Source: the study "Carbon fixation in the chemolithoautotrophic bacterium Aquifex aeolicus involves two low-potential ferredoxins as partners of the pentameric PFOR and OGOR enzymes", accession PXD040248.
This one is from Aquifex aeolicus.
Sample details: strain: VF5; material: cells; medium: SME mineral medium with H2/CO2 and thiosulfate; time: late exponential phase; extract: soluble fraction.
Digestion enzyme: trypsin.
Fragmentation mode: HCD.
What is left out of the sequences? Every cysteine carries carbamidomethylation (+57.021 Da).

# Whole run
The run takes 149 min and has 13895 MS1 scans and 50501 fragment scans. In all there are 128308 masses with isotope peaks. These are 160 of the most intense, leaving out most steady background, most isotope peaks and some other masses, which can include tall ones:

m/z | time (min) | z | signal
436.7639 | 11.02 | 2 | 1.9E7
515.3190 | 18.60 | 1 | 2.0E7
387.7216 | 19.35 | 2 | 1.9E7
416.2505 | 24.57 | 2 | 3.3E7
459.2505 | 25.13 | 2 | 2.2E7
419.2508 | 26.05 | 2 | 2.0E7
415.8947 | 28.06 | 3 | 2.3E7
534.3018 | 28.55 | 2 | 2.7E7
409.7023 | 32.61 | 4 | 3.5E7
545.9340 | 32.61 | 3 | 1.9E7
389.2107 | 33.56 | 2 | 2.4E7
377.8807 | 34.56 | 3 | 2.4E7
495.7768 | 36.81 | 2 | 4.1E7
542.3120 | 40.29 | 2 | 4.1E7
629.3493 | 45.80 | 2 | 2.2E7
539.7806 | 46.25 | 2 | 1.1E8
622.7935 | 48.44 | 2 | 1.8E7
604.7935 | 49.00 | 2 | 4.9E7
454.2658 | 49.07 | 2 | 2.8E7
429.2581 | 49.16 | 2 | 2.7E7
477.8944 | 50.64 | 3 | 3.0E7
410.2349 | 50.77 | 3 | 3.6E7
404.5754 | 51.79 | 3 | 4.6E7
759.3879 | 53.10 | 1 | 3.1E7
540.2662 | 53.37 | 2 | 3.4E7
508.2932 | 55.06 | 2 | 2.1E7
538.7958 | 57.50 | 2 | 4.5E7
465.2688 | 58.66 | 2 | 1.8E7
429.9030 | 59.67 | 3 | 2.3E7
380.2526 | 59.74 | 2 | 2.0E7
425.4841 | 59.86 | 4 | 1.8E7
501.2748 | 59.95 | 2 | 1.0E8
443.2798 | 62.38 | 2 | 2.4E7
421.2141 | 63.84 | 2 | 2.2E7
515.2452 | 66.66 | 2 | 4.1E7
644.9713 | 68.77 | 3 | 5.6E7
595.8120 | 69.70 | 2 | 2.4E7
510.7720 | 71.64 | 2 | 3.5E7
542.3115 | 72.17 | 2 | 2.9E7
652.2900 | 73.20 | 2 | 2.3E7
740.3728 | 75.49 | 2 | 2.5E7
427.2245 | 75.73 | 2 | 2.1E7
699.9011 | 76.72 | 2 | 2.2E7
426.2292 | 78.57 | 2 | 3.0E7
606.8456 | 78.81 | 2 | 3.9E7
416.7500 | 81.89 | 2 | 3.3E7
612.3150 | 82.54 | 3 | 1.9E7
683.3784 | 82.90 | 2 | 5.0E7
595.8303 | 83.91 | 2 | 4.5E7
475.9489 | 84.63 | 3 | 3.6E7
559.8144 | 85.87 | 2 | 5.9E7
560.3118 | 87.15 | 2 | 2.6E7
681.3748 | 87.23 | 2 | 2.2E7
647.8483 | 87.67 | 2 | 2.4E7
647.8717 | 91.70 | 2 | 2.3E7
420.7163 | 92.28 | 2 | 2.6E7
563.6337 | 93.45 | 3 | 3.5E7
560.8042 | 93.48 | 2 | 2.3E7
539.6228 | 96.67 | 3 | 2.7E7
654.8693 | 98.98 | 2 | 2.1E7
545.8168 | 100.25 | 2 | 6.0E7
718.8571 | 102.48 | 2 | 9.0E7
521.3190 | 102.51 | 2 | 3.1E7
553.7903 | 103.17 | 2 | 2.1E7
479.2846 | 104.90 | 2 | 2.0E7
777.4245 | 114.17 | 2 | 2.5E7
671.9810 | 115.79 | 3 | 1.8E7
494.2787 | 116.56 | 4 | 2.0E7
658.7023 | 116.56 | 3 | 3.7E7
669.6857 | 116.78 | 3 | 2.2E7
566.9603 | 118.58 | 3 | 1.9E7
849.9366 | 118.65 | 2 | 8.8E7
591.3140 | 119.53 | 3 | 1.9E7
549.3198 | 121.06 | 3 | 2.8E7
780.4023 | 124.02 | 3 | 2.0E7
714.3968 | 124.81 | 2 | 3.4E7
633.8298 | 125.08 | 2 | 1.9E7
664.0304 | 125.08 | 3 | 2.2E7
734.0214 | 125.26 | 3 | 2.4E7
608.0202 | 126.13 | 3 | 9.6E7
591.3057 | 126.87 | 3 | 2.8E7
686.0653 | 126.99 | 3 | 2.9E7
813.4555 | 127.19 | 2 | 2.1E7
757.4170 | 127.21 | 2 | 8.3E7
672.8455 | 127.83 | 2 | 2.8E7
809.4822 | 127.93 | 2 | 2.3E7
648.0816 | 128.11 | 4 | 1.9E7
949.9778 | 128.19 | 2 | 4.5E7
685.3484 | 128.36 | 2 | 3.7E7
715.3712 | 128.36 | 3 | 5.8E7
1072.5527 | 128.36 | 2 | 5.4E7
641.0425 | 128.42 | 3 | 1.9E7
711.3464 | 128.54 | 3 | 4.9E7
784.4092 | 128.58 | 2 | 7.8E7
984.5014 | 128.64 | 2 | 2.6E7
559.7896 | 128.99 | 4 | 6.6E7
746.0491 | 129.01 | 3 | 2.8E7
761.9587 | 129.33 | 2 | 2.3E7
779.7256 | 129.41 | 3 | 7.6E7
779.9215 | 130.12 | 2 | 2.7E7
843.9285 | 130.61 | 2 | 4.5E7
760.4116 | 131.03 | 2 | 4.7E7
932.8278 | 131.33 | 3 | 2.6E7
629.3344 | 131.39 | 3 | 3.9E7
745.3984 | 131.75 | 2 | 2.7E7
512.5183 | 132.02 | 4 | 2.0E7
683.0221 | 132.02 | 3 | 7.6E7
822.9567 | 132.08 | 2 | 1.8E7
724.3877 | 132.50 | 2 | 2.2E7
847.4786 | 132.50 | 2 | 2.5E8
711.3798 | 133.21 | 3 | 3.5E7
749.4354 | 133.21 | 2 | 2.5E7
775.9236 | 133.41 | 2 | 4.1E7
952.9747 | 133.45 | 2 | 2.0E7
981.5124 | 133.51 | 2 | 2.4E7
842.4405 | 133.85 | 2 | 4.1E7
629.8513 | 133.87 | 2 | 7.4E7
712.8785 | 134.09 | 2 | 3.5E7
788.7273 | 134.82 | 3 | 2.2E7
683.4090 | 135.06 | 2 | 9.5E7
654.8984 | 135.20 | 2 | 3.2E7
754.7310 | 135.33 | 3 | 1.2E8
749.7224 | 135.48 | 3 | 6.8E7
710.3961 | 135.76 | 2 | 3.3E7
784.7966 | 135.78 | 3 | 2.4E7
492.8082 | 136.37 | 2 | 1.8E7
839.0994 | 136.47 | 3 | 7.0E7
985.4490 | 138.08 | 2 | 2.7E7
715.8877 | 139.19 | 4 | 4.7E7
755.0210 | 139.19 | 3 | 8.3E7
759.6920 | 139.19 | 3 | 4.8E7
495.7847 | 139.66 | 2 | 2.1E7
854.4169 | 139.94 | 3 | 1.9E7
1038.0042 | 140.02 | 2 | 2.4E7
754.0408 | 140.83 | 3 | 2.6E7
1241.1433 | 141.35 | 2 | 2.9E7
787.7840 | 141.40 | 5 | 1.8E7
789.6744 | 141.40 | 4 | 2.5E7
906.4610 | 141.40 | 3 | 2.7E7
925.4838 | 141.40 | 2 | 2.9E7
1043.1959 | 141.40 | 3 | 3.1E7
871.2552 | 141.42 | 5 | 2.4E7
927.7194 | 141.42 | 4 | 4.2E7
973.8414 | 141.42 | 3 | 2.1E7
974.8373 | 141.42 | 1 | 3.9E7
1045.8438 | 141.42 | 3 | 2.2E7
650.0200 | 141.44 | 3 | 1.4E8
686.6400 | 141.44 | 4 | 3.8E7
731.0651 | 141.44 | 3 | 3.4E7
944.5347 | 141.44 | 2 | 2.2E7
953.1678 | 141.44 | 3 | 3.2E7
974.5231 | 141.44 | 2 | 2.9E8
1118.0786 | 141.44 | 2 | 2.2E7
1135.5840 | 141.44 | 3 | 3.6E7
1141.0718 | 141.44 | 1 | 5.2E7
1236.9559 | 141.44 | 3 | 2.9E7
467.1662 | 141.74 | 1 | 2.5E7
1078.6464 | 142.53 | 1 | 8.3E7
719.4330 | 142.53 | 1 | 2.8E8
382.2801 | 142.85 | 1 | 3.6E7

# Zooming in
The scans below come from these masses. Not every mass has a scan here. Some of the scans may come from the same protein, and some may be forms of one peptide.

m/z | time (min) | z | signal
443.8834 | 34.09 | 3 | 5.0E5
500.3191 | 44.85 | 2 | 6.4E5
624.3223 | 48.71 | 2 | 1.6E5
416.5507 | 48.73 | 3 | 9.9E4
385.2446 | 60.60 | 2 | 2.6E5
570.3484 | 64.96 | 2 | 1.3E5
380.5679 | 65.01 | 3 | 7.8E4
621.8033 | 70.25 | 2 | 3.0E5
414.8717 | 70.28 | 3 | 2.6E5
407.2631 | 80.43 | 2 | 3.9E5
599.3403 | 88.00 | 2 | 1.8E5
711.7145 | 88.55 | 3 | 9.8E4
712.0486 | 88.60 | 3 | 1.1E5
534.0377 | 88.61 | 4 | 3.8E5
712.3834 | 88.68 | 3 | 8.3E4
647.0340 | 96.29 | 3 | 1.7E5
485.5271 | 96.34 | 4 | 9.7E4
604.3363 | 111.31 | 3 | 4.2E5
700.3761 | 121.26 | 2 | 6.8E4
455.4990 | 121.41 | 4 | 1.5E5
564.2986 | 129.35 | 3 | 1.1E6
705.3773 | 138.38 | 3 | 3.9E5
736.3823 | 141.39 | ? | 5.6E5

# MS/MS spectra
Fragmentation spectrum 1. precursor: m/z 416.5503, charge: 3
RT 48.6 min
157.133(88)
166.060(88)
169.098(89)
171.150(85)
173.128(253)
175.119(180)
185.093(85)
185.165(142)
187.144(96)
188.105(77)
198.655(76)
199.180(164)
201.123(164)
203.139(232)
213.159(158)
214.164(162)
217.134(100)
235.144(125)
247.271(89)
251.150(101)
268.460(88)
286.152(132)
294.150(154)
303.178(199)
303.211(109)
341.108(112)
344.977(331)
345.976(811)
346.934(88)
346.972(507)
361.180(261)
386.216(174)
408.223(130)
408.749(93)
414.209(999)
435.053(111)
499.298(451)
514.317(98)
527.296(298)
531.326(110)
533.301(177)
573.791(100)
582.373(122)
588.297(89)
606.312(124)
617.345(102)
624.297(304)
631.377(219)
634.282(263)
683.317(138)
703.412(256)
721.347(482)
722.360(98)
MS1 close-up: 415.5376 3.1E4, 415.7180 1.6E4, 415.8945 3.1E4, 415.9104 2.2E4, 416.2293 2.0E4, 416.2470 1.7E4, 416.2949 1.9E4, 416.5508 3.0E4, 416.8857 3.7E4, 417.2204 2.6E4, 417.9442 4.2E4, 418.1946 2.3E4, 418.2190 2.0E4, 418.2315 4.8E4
Leading candidate: REQLPTDNFK
Match confidence: 98%
Annotated peaks:
408.223	y3
624.297	y5
721.347	y6
361.180	y6++
286.152	b2
414.209	b3
527.296	b4
386.216	a3
499.298	a4

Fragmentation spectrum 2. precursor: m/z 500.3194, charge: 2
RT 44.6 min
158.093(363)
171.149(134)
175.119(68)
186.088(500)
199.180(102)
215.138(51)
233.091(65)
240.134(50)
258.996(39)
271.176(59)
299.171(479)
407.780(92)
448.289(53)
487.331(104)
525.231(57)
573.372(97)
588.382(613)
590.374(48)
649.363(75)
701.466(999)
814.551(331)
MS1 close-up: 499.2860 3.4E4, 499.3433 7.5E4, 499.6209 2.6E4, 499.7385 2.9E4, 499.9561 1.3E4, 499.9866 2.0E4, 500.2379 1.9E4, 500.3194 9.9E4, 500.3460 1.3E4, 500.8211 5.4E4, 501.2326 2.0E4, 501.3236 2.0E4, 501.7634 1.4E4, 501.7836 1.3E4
Leading candidate: NAIITAIRK
Match confidence: 99%
Annotated peaks:
487.331	y4
588.382	y5
701.466	y6
814.551	y7
407.780	y7++
186.088	b2
299.171	b3
158.093	a2
271.176	a3
215.138	IT internal

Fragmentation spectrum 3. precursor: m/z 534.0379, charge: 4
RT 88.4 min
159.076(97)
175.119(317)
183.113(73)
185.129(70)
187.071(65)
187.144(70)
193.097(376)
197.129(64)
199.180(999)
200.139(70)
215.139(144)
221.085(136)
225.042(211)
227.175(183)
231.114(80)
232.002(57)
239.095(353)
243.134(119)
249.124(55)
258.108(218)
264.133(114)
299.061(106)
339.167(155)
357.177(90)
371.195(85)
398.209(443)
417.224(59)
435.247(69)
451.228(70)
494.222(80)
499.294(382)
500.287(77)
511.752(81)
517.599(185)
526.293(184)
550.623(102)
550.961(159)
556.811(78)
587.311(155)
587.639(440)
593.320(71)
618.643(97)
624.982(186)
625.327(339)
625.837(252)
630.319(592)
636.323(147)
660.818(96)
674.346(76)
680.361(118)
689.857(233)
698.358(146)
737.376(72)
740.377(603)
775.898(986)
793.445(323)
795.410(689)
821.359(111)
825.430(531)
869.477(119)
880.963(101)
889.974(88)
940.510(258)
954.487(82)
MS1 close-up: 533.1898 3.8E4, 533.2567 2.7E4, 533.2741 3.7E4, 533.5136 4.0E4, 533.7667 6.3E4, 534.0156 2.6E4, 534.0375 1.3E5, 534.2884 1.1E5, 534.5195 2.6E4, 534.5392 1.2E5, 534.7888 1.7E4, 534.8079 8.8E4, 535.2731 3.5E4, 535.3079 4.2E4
Leading candidate: LIEQVATEHDLPERVVER
Match confidence: 99%
Annotated peaks:
175.119	y1
499.294	y8++
556.811	y9++
417.224	y10+++
689.857	y11++
740.377	y12++
775.898	y13++
517.599	y13+++
825.430	y14++
550.623	y14+++
593.320	y15+++
636.323	y16+++
227.175	b2
625.327	b11++
880.963	y15-NH3++
199.180	a2
215.139	IE-CO internal
243.134	IE internal
258.108	EQ internal
339.167	EQV-H2O internal
357.177	EQV internal
550.961	y14+++ iso1

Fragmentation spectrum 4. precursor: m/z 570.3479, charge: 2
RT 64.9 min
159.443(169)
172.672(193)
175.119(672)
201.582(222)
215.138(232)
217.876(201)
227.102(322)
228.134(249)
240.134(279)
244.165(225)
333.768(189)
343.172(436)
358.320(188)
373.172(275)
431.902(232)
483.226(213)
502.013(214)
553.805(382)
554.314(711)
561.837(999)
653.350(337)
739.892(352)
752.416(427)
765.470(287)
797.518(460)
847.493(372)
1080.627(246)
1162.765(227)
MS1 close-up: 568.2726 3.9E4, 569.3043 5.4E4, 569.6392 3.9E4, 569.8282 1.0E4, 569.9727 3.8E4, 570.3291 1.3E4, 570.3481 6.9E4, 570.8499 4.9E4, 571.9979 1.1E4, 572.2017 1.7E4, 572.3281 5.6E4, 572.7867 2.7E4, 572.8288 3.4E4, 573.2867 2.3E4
Leading candidate: RGEPVLILSR
Match confidence: 90%
Annotated peaks:
175.119	y1
797.518	y7
343.172	b3
765.470	b7
561.837	parent-NH3++

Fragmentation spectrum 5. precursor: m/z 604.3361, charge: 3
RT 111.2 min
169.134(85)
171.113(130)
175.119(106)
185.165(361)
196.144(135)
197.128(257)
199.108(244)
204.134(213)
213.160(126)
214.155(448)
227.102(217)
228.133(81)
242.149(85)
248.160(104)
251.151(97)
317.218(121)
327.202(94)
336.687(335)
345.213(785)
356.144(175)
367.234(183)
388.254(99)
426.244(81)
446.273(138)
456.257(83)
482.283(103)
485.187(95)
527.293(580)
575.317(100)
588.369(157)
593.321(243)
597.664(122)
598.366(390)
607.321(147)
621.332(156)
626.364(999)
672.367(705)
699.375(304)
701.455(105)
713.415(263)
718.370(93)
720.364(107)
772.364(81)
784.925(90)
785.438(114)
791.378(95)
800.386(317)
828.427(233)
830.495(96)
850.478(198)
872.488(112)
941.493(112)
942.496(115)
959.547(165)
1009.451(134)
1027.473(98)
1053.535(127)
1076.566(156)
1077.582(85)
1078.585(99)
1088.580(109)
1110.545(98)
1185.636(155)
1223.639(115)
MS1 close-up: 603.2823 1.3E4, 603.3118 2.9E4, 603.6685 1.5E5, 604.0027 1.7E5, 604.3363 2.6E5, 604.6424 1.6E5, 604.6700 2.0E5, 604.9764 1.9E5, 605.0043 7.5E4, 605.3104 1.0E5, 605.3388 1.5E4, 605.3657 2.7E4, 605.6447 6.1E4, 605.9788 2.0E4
Leading candidate: RAEVAVPEEELSLAIGK
Match confidence: 99%
Annotated peaks:
204.134	y2
317.218	y3
388.254	y4
588.369	y6
701.455	y7
830.495	y8
959.547	y9
1088.580	y10
1185.636	y11
593.321	y11++
456.257	b4
527.293	b5
626.364	b6
1110.545	b10
1223.639	b11
598.366	a6
242.149	AIG internal
356.144	PEE internal
367.234	VAVP internal
485.187	PEEE internal
Likely co-fragmented peptide: LVCPEHGFSIPELSAR (3+, m/z 604.64): y1 175.119, b2 213.160, y4 446.273, y5 575.317, y6 672.367, y8 872.488, y10 1076.566

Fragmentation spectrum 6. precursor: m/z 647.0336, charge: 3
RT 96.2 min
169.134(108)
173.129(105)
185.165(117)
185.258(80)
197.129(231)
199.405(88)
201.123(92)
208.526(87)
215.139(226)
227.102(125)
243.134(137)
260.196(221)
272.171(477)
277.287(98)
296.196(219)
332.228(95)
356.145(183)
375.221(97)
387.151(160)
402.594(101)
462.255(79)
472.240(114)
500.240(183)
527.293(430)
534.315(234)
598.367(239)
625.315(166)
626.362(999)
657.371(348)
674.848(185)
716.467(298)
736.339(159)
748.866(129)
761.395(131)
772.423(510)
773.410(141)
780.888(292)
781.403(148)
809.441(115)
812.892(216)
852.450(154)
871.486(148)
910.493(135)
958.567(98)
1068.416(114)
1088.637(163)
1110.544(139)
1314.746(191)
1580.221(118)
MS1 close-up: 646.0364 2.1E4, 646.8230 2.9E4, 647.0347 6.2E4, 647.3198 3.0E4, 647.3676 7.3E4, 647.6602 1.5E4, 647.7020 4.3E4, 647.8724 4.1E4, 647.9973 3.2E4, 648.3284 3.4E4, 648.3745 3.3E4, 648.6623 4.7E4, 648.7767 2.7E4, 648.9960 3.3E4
Relative to scan 5, the neutral mass is about 128.09 Da heavier. Recurring here: that scan's b5, b6 and b10. Moved by the same mass, divided by the ion's charge: scan 5's y2 to 332.228 (y3 here), y6 to 716.467 (y7 here), y11++ to 657.371 (y12++ here).
Leading candidate: RAEVAVPEEELSLAIGKK
Match confidence: 90%
Annotated peaks:
332.228	y3
716.467	y7
657.371	y12++
527.293	b5
626.362	b6
852.450	b8
1110.544	b10
598.367	a6
356.145	PEE internal

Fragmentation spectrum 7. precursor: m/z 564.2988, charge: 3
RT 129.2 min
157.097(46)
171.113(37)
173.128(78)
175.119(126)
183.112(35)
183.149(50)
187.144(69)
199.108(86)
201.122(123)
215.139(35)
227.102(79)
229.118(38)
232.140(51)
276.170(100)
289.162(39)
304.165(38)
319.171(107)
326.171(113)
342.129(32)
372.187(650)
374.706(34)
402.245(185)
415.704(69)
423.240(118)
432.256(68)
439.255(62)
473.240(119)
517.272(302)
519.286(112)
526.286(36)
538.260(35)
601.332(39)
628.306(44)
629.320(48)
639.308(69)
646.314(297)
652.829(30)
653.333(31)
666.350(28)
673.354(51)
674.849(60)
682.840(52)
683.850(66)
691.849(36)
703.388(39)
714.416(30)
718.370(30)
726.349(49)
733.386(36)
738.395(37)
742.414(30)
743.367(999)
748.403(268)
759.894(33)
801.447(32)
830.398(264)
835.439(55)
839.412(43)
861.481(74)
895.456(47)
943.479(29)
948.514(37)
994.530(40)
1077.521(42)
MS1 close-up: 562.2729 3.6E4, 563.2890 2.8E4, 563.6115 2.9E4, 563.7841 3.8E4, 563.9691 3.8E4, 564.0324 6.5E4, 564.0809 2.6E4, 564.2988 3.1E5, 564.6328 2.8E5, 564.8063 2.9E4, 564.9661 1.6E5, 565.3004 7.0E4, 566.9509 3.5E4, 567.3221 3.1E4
Leading candidate: FKFPLDISPEDLNR
Match confidence: 99%
Annotated peaks:
175.119	y1
289.162	y2
402.245	y3
517.272	y4
646.314	y5
743.367	y6
372.187	y6++
830.398	y7
415.704	y7++
943.479	y8
276.170	b2
423.240	b3
748.403	b6
374.706	b6++
861.481	b7
948.514	b8
628.306	y5-H2O
173.128	IS-CO internal
183.112	IS-H2O internal
199.108	PE-CO internal
201.122	IS internal
227.102	PE internal
229.118	LD internal
326.171	PLD internal
342.129	PED internal
439.255	PLDI internal
473.240	FPLD internal
526.286	PLDIS internal

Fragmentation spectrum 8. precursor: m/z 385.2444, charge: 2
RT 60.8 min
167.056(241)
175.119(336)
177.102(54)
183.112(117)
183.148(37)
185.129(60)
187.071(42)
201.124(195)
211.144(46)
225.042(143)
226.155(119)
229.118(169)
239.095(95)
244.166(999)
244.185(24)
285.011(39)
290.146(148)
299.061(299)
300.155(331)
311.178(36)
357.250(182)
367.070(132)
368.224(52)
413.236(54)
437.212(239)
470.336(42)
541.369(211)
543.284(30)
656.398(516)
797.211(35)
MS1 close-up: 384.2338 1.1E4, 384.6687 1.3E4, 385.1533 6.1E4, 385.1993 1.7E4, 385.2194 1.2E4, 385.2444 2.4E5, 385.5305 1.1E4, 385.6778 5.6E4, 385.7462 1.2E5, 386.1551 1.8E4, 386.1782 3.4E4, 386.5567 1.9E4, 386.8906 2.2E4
Leading candidate: IDAILPK
Match confidence: 99%
Annotated peaks:
244.166	y2
357.250	y3
470.336	y4
541.369	y5
656.398	y6
229.118	b2
300.155	b3
413.236	b4
226.155	y2-H2O
201.124	a2
183.148	LP-CO internal
185.129	AI internal
187.071	DA internal
211.144	LP internal

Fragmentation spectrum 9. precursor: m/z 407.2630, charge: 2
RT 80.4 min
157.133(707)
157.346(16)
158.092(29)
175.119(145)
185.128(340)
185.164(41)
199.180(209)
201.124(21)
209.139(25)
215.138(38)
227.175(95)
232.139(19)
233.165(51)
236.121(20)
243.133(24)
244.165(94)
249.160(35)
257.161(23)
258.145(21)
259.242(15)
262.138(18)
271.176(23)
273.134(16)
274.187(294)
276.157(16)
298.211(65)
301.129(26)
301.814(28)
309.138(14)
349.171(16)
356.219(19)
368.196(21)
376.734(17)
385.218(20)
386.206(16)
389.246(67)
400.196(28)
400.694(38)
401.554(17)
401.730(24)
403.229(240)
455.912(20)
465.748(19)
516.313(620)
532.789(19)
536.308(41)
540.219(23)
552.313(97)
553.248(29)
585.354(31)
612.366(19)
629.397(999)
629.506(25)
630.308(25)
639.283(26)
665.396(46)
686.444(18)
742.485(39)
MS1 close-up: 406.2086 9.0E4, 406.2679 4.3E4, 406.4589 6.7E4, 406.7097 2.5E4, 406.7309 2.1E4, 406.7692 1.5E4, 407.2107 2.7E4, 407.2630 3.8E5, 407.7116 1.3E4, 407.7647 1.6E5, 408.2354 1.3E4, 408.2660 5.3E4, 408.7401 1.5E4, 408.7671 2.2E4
Leading candidate: ALLLEVR
Match confidence: 99%
Annotated peaks:
175.119	y1
274.187	y2
403.229	y3
516.313	y4
629.397	y5
742.485	y6
185.128	b2
298.211	b3
158.092	y1-NH3
257.161	y2-NH3
385.218	y3-H2O
386.206	y3-NH3
612.366	y5-NH3
157.133	a2
199.180	LL-CO internal
215.138	LE-CO internal
227.175	LL internal
243.133	LE internal
356.219	LLE internal

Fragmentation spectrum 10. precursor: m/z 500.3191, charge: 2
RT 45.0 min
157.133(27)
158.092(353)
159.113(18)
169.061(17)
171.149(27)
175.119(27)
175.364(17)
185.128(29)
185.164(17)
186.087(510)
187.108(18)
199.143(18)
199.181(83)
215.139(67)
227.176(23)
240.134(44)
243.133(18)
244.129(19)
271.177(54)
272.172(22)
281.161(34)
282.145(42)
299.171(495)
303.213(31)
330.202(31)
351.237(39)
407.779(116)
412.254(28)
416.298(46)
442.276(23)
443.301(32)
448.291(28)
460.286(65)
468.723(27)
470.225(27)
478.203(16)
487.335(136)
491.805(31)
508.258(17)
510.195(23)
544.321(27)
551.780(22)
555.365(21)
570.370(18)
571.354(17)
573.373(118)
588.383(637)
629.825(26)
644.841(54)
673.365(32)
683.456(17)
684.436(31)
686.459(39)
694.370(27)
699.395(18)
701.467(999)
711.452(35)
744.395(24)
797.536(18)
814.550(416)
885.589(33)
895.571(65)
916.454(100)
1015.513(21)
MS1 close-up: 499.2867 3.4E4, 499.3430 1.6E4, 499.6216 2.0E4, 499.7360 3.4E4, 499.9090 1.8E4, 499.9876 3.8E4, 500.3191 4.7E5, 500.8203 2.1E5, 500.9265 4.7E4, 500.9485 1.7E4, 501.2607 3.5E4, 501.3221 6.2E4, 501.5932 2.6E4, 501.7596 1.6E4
Same precursor as scan 2 and at about the same time. The peaks in common include that scan's b2, b3, y4, y5, y6, y7 and y7++.
Leading candidate: NAIITAIRK
Match confidence: 99%
Annotated peaks:
303.213	y2
416.298	y3
487.335	y4
588.383	y5
701.467	y6
351.237	y6++
814.550	y7
407.779	y7++
885.589	y8
443.301	y8++
186.087	b2
299.171	b3
412.254	b4
570.370	y5-H2O
571.354	y5-NH3
683.456	y6-H2O
684.436	y6-NH3
169.061	b2-NH3
281.161	b3-H2O
282.145	b3-NH3
158.092	a2
271.177	a3
491.805	parent-NH3++
157.133	AI-CO internal
185.128	AI internal
199.181	II-CO internal
215.139	IT internal
227.176	II internal
442.276	TAIR internal

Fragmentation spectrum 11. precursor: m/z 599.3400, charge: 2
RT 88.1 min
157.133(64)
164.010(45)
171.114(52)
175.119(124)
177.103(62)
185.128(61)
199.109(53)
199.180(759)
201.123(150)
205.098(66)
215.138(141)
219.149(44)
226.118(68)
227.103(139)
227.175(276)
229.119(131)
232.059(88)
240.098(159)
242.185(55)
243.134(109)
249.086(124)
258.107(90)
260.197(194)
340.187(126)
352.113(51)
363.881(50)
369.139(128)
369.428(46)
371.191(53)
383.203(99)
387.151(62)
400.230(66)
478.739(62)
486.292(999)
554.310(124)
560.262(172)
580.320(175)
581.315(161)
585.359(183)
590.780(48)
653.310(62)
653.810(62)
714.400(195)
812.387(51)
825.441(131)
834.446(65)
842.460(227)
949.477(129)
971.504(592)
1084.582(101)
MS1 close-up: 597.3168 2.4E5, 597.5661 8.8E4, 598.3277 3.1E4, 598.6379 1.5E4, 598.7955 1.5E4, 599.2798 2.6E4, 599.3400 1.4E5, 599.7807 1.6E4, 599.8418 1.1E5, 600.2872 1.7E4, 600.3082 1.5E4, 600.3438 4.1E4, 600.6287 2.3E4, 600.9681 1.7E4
Leading candidate: LLEQEVPEIK
Match confidence: 99%
Annotated peaks:
260.197	y2
486.292	y4
585.359	y5
714.400	y6
842.460	y7
971.504	y8
1084.582	y9
227.175	b2
242.185	y2-H2O
825.441	y7-NH3
199.180	a2
199.109	PE-CO internal
201.123	EV-CO internal
215.138	LE-CO internal
227.103	PE internal
229.119	EV internal
240.098	EQ-H2O internal
243.134	LE internal
258.107	EQ internal
340.187	PEI internal
369.139	EQE-H2O internal
371.191	LEQ internal
387.151	EQE internal

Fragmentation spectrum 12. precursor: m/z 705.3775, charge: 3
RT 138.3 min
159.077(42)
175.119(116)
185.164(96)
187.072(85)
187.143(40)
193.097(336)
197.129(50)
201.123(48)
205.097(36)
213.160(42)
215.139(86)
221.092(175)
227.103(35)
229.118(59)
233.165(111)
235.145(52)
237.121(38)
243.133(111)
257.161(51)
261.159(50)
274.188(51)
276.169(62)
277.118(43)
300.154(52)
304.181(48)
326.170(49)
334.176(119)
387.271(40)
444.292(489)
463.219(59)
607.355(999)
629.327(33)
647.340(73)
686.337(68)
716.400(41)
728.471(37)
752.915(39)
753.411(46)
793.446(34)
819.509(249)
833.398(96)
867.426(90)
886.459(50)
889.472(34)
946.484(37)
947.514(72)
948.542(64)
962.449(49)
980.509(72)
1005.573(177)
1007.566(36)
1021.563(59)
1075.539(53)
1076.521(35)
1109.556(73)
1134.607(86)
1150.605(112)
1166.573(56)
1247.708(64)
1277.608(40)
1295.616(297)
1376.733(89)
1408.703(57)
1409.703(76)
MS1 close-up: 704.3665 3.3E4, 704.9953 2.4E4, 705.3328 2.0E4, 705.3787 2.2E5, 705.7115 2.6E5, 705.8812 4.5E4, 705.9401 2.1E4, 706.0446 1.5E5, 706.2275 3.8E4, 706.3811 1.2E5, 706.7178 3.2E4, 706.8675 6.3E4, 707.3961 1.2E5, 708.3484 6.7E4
Leading candidate: GYLEFKELEGEIVYGIVR
Match confidence: 99%
Annotated peaks:
175.119	y1
274.188	y2
387.271	y3
444.292	y4
607.355	y5
304.181	y5++
819.509	y7
948.542	y8
1005.573	y9
1134.607	y10
1247.708	y11
1376.733	y12
752.915	y13++
947.514	y16++
221.092	b2
334.176	b3
463.219	b4
867.426	b7
980.509	b8
1109.556	b9
1166.573	b10
1295.616	b11
1408.703	b12
257.161	y2-NH3
1277.608	b11-H2O
193.097	a2
159.077	EG-CO internal
185.164	IV-CO internal
187.072	EG internal
213.160	IV internal
215.139	LE-CO internal
243.133	LE internal
276.169	FK internal
277.118	EF internal
300.154	LEG internal
753.411	y13++ iso1
1409.703	b12 iso1

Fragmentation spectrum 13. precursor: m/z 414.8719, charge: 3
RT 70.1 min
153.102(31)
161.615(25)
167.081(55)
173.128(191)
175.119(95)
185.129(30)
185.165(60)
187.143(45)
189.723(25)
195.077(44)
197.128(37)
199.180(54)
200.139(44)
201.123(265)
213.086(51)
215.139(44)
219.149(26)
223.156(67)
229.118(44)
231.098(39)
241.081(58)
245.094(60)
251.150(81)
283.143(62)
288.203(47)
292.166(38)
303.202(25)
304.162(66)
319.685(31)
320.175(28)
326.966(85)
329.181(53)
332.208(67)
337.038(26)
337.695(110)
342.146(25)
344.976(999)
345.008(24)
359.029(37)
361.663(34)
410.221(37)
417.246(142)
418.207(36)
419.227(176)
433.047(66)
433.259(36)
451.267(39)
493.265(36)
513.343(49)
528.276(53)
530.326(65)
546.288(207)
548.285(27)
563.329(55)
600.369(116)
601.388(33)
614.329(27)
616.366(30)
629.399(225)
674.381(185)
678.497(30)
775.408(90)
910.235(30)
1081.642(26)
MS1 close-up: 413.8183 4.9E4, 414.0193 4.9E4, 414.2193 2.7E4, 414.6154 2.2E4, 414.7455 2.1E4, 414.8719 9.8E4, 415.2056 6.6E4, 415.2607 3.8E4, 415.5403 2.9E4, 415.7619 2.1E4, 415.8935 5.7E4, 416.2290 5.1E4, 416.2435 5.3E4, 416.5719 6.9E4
Leading candidate: EEFYKELER
Match confidence: 99%
Annotated peaks:
175.119	y1
304.162	y2
417.246	y3
546.288	y4
674.381	y5
337.695	y5++
419.227	y6++
528.276	y4-H2O
329.181	y5-NH3++
410.221	y6-H2O++
241.081	b2-H2O
231.098	a2

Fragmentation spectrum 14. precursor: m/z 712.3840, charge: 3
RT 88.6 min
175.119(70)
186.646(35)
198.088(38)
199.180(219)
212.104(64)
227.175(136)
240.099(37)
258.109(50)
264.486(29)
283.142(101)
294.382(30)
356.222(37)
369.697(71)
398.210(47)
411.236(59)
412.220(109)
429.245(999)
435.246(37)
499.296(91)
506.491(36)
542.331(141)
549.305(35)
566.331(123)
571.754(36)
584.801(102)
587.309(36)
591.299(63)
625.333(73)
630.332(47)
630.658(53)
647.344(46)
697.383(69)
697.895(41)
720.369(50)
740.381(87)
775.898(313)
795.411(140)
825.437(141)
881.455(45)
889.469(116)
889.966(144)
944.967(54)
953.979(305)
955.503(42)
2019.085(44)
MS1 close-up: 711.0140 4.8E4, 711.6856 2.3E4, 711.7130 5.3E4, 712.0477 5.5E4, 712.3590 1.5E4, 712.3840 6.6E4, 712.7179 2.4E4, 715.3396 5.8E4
Leading candidate: LIEQVATEHDLPERVVER as its M+2 isotope
Match confidence: 90%
Annotated peaks:
175.119	y1
499.296	y8++
740.381	y12++
775.898	y13++
825.437	y14++
889.469	y15++
953.979	y16++
227.175	b2
356.222	b3
625.333	b11++
944.967	y16-H2O++
199.180	a2
889.966	y15++ iso1

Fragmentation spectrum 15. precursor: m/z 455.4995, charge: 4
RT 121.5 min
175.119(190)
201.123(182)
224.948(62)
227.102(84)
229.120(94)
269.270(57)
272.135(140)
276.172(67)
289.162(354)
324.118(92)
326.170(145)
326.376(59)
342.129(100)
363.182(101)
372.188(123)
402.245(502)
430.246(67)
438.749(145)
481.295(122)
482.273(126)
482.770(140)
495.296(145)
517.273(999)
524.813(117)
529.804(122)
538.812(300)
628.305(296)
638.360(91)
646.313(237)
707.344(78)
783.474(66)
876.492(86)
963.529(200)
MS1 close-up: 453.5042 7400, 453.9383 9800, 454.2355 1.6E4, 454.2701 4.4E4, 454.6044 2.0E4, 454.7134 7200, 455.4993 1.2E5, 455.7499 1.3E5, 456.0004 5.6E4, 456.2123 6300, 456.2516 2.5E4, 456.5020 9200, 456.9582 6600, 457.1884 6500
Against scan 7, this peptide measures about 128.09 Da heavier. Recurring here: that scan's y1, y2, y3, y4, y5 and y6++. Shifted by that mass, divided by the ion's charge: scan 7's b6 to 876.492 (b7 here), b6++ to 438.749 (b7++ here).
Leading candidate: KFKFPLDISPEDLNR
Match confidence: 99%
Annotated peaks:
175.119	y1
289.162	y2
402.245	y3
517.273	y4
646.313	y5
372.188	y6++
276.172	b2
876.492	b7
438.749	b7++
495.296	b8++
538.812	b9++
272.135	y2-NH3
628.305	y5-H2O
363.182	y6-H2O++
430.246	b7-NH3++
529.804	b9-H2O++
201.123	IS internal
227.102	PE internal
229.120	LD internal
324.118	PED-H2O internal
326.170	PLD internal
342.129	PED internal

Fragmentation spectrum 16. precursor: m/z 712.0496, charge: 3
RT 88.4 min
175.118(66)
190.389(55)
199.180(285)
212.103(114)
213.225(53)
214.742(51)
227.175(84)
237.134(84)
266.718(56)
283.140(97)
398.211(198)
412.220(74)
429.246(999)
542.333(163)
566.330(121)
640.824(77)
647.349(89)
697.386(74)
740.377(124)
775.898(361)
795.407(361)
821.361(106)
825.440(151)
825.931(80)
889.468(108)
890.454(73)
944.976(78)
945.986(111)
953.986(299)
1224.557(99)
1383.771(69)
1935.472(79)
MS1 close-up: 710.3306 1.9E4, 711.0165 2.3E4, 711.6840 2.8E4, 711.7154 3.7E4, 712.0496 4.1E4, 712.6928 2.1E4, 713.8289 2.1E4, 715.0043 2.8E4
Leading candidate: LIEQVATEHDLPERVVER as its M+1 isotope
Match confidence: 90%
Annotated peaks:
175.118	y1
740.377	y12++
775.898	y13++
825.440	y14++
889.468	y15++
953.986	y16++
227.175	b2
944.976	y16-H2O++
199.180	a2

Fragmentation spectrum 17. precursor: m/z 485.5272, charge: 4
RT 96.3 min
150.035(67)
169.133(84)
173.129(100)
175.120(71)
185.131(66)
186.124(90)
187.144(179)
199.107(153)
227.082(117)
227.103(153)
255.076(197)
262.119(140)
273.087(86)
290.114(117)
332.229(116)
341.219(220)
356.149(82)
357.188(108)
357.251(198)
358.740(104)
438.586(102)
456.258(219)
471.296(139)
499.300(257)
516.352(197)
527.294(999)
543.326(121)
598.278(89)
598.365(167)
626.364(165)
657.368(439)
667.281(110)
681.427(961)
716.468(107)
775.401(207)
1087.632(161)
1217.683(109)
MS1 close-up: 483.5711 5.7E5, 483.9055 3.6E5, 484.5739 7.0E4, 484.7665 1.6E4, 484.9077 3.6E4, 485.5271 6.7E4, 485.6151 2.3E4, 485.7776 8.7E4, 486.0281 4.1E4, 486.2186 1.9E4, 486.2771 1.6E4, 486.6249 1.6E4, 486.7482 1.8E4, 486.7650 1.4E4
Same neutral mass as scan 6, in a different charge state and at about the same time. Shared peaks include scan 6's b5, b6, y3, y7 and y12++.
Leading candidate: RAEVAVPEEELSLAIGKK
Match confidence: 90%
Annotated peaks:
332.229	y3
516.352	y5
716.468	y7
358.740	y7++
1087.632	y10
657.368	y12++
438.586	y12+++
357.188	b3
456.258	b4
527.294	b5
626.364	b6
471.296	y9-NH3++
499.300	a5
598.365	a6
186.124	GK internal
199.107	PE-CO internal
227.103	PE internal

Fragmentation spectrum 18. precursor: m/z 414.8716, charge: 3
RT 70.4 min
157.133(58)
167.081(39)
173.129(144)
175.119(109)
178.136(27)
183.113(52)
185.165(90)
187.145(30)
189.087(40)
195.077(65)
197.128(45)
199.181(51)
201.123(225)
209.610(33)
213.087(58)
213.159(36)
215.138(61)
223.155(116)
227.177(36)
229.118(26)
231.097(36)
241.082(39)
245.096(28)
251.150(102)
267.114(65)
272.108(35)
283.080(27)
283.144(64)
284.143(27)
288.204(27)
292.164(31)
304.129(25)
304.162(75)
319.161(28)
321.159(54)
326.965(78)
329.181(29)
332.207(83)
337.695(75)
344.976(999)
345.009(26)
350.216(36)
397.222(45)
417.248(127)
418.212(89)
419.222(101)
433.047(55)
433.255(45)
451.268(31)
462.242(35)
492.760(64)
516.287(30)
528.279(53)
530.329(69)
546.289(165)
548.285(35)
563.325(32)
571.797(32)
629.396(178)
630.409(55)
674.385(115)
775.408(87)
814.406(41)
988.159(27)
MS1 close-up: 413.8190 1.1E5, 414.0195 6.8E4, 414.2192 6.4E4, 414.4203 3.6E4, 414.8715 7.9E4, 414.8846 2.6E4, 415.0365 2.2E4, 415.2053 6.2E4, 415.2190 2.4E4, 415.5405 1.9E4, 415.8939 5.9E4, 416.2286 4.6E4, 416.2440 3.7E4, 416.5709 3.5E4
The same precursor as scan 13 and at about the same time. Shared peaks include that scan's y1, y2, y3, y4, y5, y5++ and y6++.
Leading candidate: EEFYKELER
Match confidence: 99%
Annotated peaks:
175.119	y1
304.162	y2
417.248	y3
546.289	y4
674.385	y5
337.695	y5++
419.222	y6++
492.760	y7++
528.279	y4-H2O
329.181	y5-NH3++
241.082	b2-H2O
231.097	a2

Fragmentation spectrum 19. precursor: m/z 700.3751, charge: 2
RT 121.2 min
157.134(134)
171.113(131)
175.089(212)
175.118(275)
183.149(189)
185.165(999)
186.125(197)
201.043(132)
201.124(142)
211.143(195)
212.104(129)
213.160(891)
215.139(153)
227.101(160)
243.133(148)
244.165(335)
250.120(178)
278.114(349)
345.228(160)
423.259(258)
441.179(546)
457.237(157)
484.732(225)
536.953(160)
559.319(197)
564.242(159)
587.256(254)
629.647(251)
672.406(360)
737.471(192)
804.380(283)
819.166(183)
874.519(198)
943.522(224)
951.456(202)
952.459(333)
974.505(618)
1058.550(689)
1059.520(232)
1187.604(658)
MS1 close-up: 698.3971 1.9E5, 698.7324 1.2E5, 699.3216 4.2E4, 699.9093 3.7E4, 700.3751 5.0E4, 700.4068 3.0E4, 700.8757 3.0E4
Leading candidate: VLEN[Deamidated]GDVIVDLGR
Match confidence: 99%
Annotated peaks:
175.118	y1
345.228	y3
559.319	y5
672.406	y6
943.522	y9
1058.550	y10
1187.604	y11
213.160	b2
457.237	b4
185.165	a2
171.113	LG internal
215.139	LE-CO internal
243.133	LE internal

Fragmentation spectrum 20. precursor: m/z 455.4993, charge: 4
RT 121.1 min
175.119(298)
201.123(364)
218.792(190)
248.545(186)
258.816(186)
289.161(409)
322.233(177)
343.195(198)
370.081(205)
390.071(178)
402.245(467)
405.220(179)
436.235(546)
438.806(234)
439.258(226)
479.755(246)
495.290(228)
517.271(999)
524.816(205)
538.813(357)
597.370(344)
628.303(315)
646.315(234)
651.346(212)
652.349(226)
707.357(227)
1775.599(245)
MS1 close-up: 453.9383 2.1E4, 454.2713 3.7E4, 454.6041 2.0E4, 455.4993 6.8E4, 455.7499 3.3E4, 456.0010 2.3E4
Same precursor as scan 15 and at about the same time. The peaks in common include that scan's b8++, b9++, y1, y2, y3, y4 and y5.
Leading candidate: KFKFPLDISPEDLNR
Match confidence: 99%
Annotated peaks:
175.119	y1
289.161	y2
402.245	y3
517.271	y4
646.315	y5
495.290	b8++
538.813	b9++
628.303	y5-H2O
201.123	IS internal
439.258	PLDI internal

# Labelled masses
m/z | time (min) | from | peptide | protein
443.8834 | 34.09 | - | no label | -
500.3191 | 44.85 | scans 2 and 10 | NAIITAIRK | nusA
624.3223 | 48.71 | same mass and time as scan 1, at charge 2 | REQLPTDNFK | nusA
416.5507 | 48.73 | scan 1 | REQLPTDNFK | nusA
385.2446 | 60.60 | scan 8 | IDAILPK | nusA
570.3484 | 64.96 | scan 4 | RGEPVLILSR | nusA
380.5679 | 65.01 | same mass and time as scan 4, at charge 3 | RGEPVLILSR | nusA
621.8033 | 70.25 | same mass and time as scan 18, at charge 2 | EEFYKELER | nusA
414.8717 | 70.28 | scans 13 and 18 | EEFYKELER | nusA
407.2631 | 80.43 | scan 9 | ALLLEVR | nusA
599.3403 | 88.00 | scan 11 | LLEQEVPEIK | nusA
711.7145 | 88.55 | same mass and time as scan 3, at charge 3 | LIEQVATEHDLPERVVER | nusA
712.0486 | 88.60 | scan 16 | LIEQVATEHDLPERVVER as its M+1 isotope | nusA
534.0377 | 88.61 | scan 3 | LIEQVATEHDLPERVVER | nusA
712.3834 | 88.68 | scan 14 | LIEQVATEHDLPERVVER as its M+2 isotope | nusA
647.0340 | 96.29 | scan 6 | RAEVAVPEEELSLAIGKK | nusA
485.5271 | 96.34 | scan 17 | RAEVAVPEEELSLAIGKK | nusA
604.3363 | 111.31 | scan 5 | RAEVAVPEEELSLAIGK | nusA
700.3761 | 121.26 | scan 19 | VLEN[Deamidated]GDVIVDLGR | nusA
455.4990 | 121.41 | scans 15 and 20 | KFKFPLDISPEDLNR | nusA
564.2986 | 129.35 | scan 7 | FKFPLDISPEDLNR | nusA
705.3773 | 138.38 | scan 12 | GYLEFKELEGEIVYGIVR | nusA
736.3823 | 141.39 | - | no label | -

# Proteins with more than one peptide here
- Scans 1, 2, 3, 4, 5, 6, 7, 8, 9, 10, 11, 12, 13, 14, 15, 16, 17, 18, 19 and 20: 14 peptides of Transcription termination/antitermination protein NusA (nusA, O66618). These scans cover residues 9-26, 30-38, 67-81, 89-97, 103-120, 122-151, 158-164, 167-176, 185-194 and 281-298 of its 337 residues.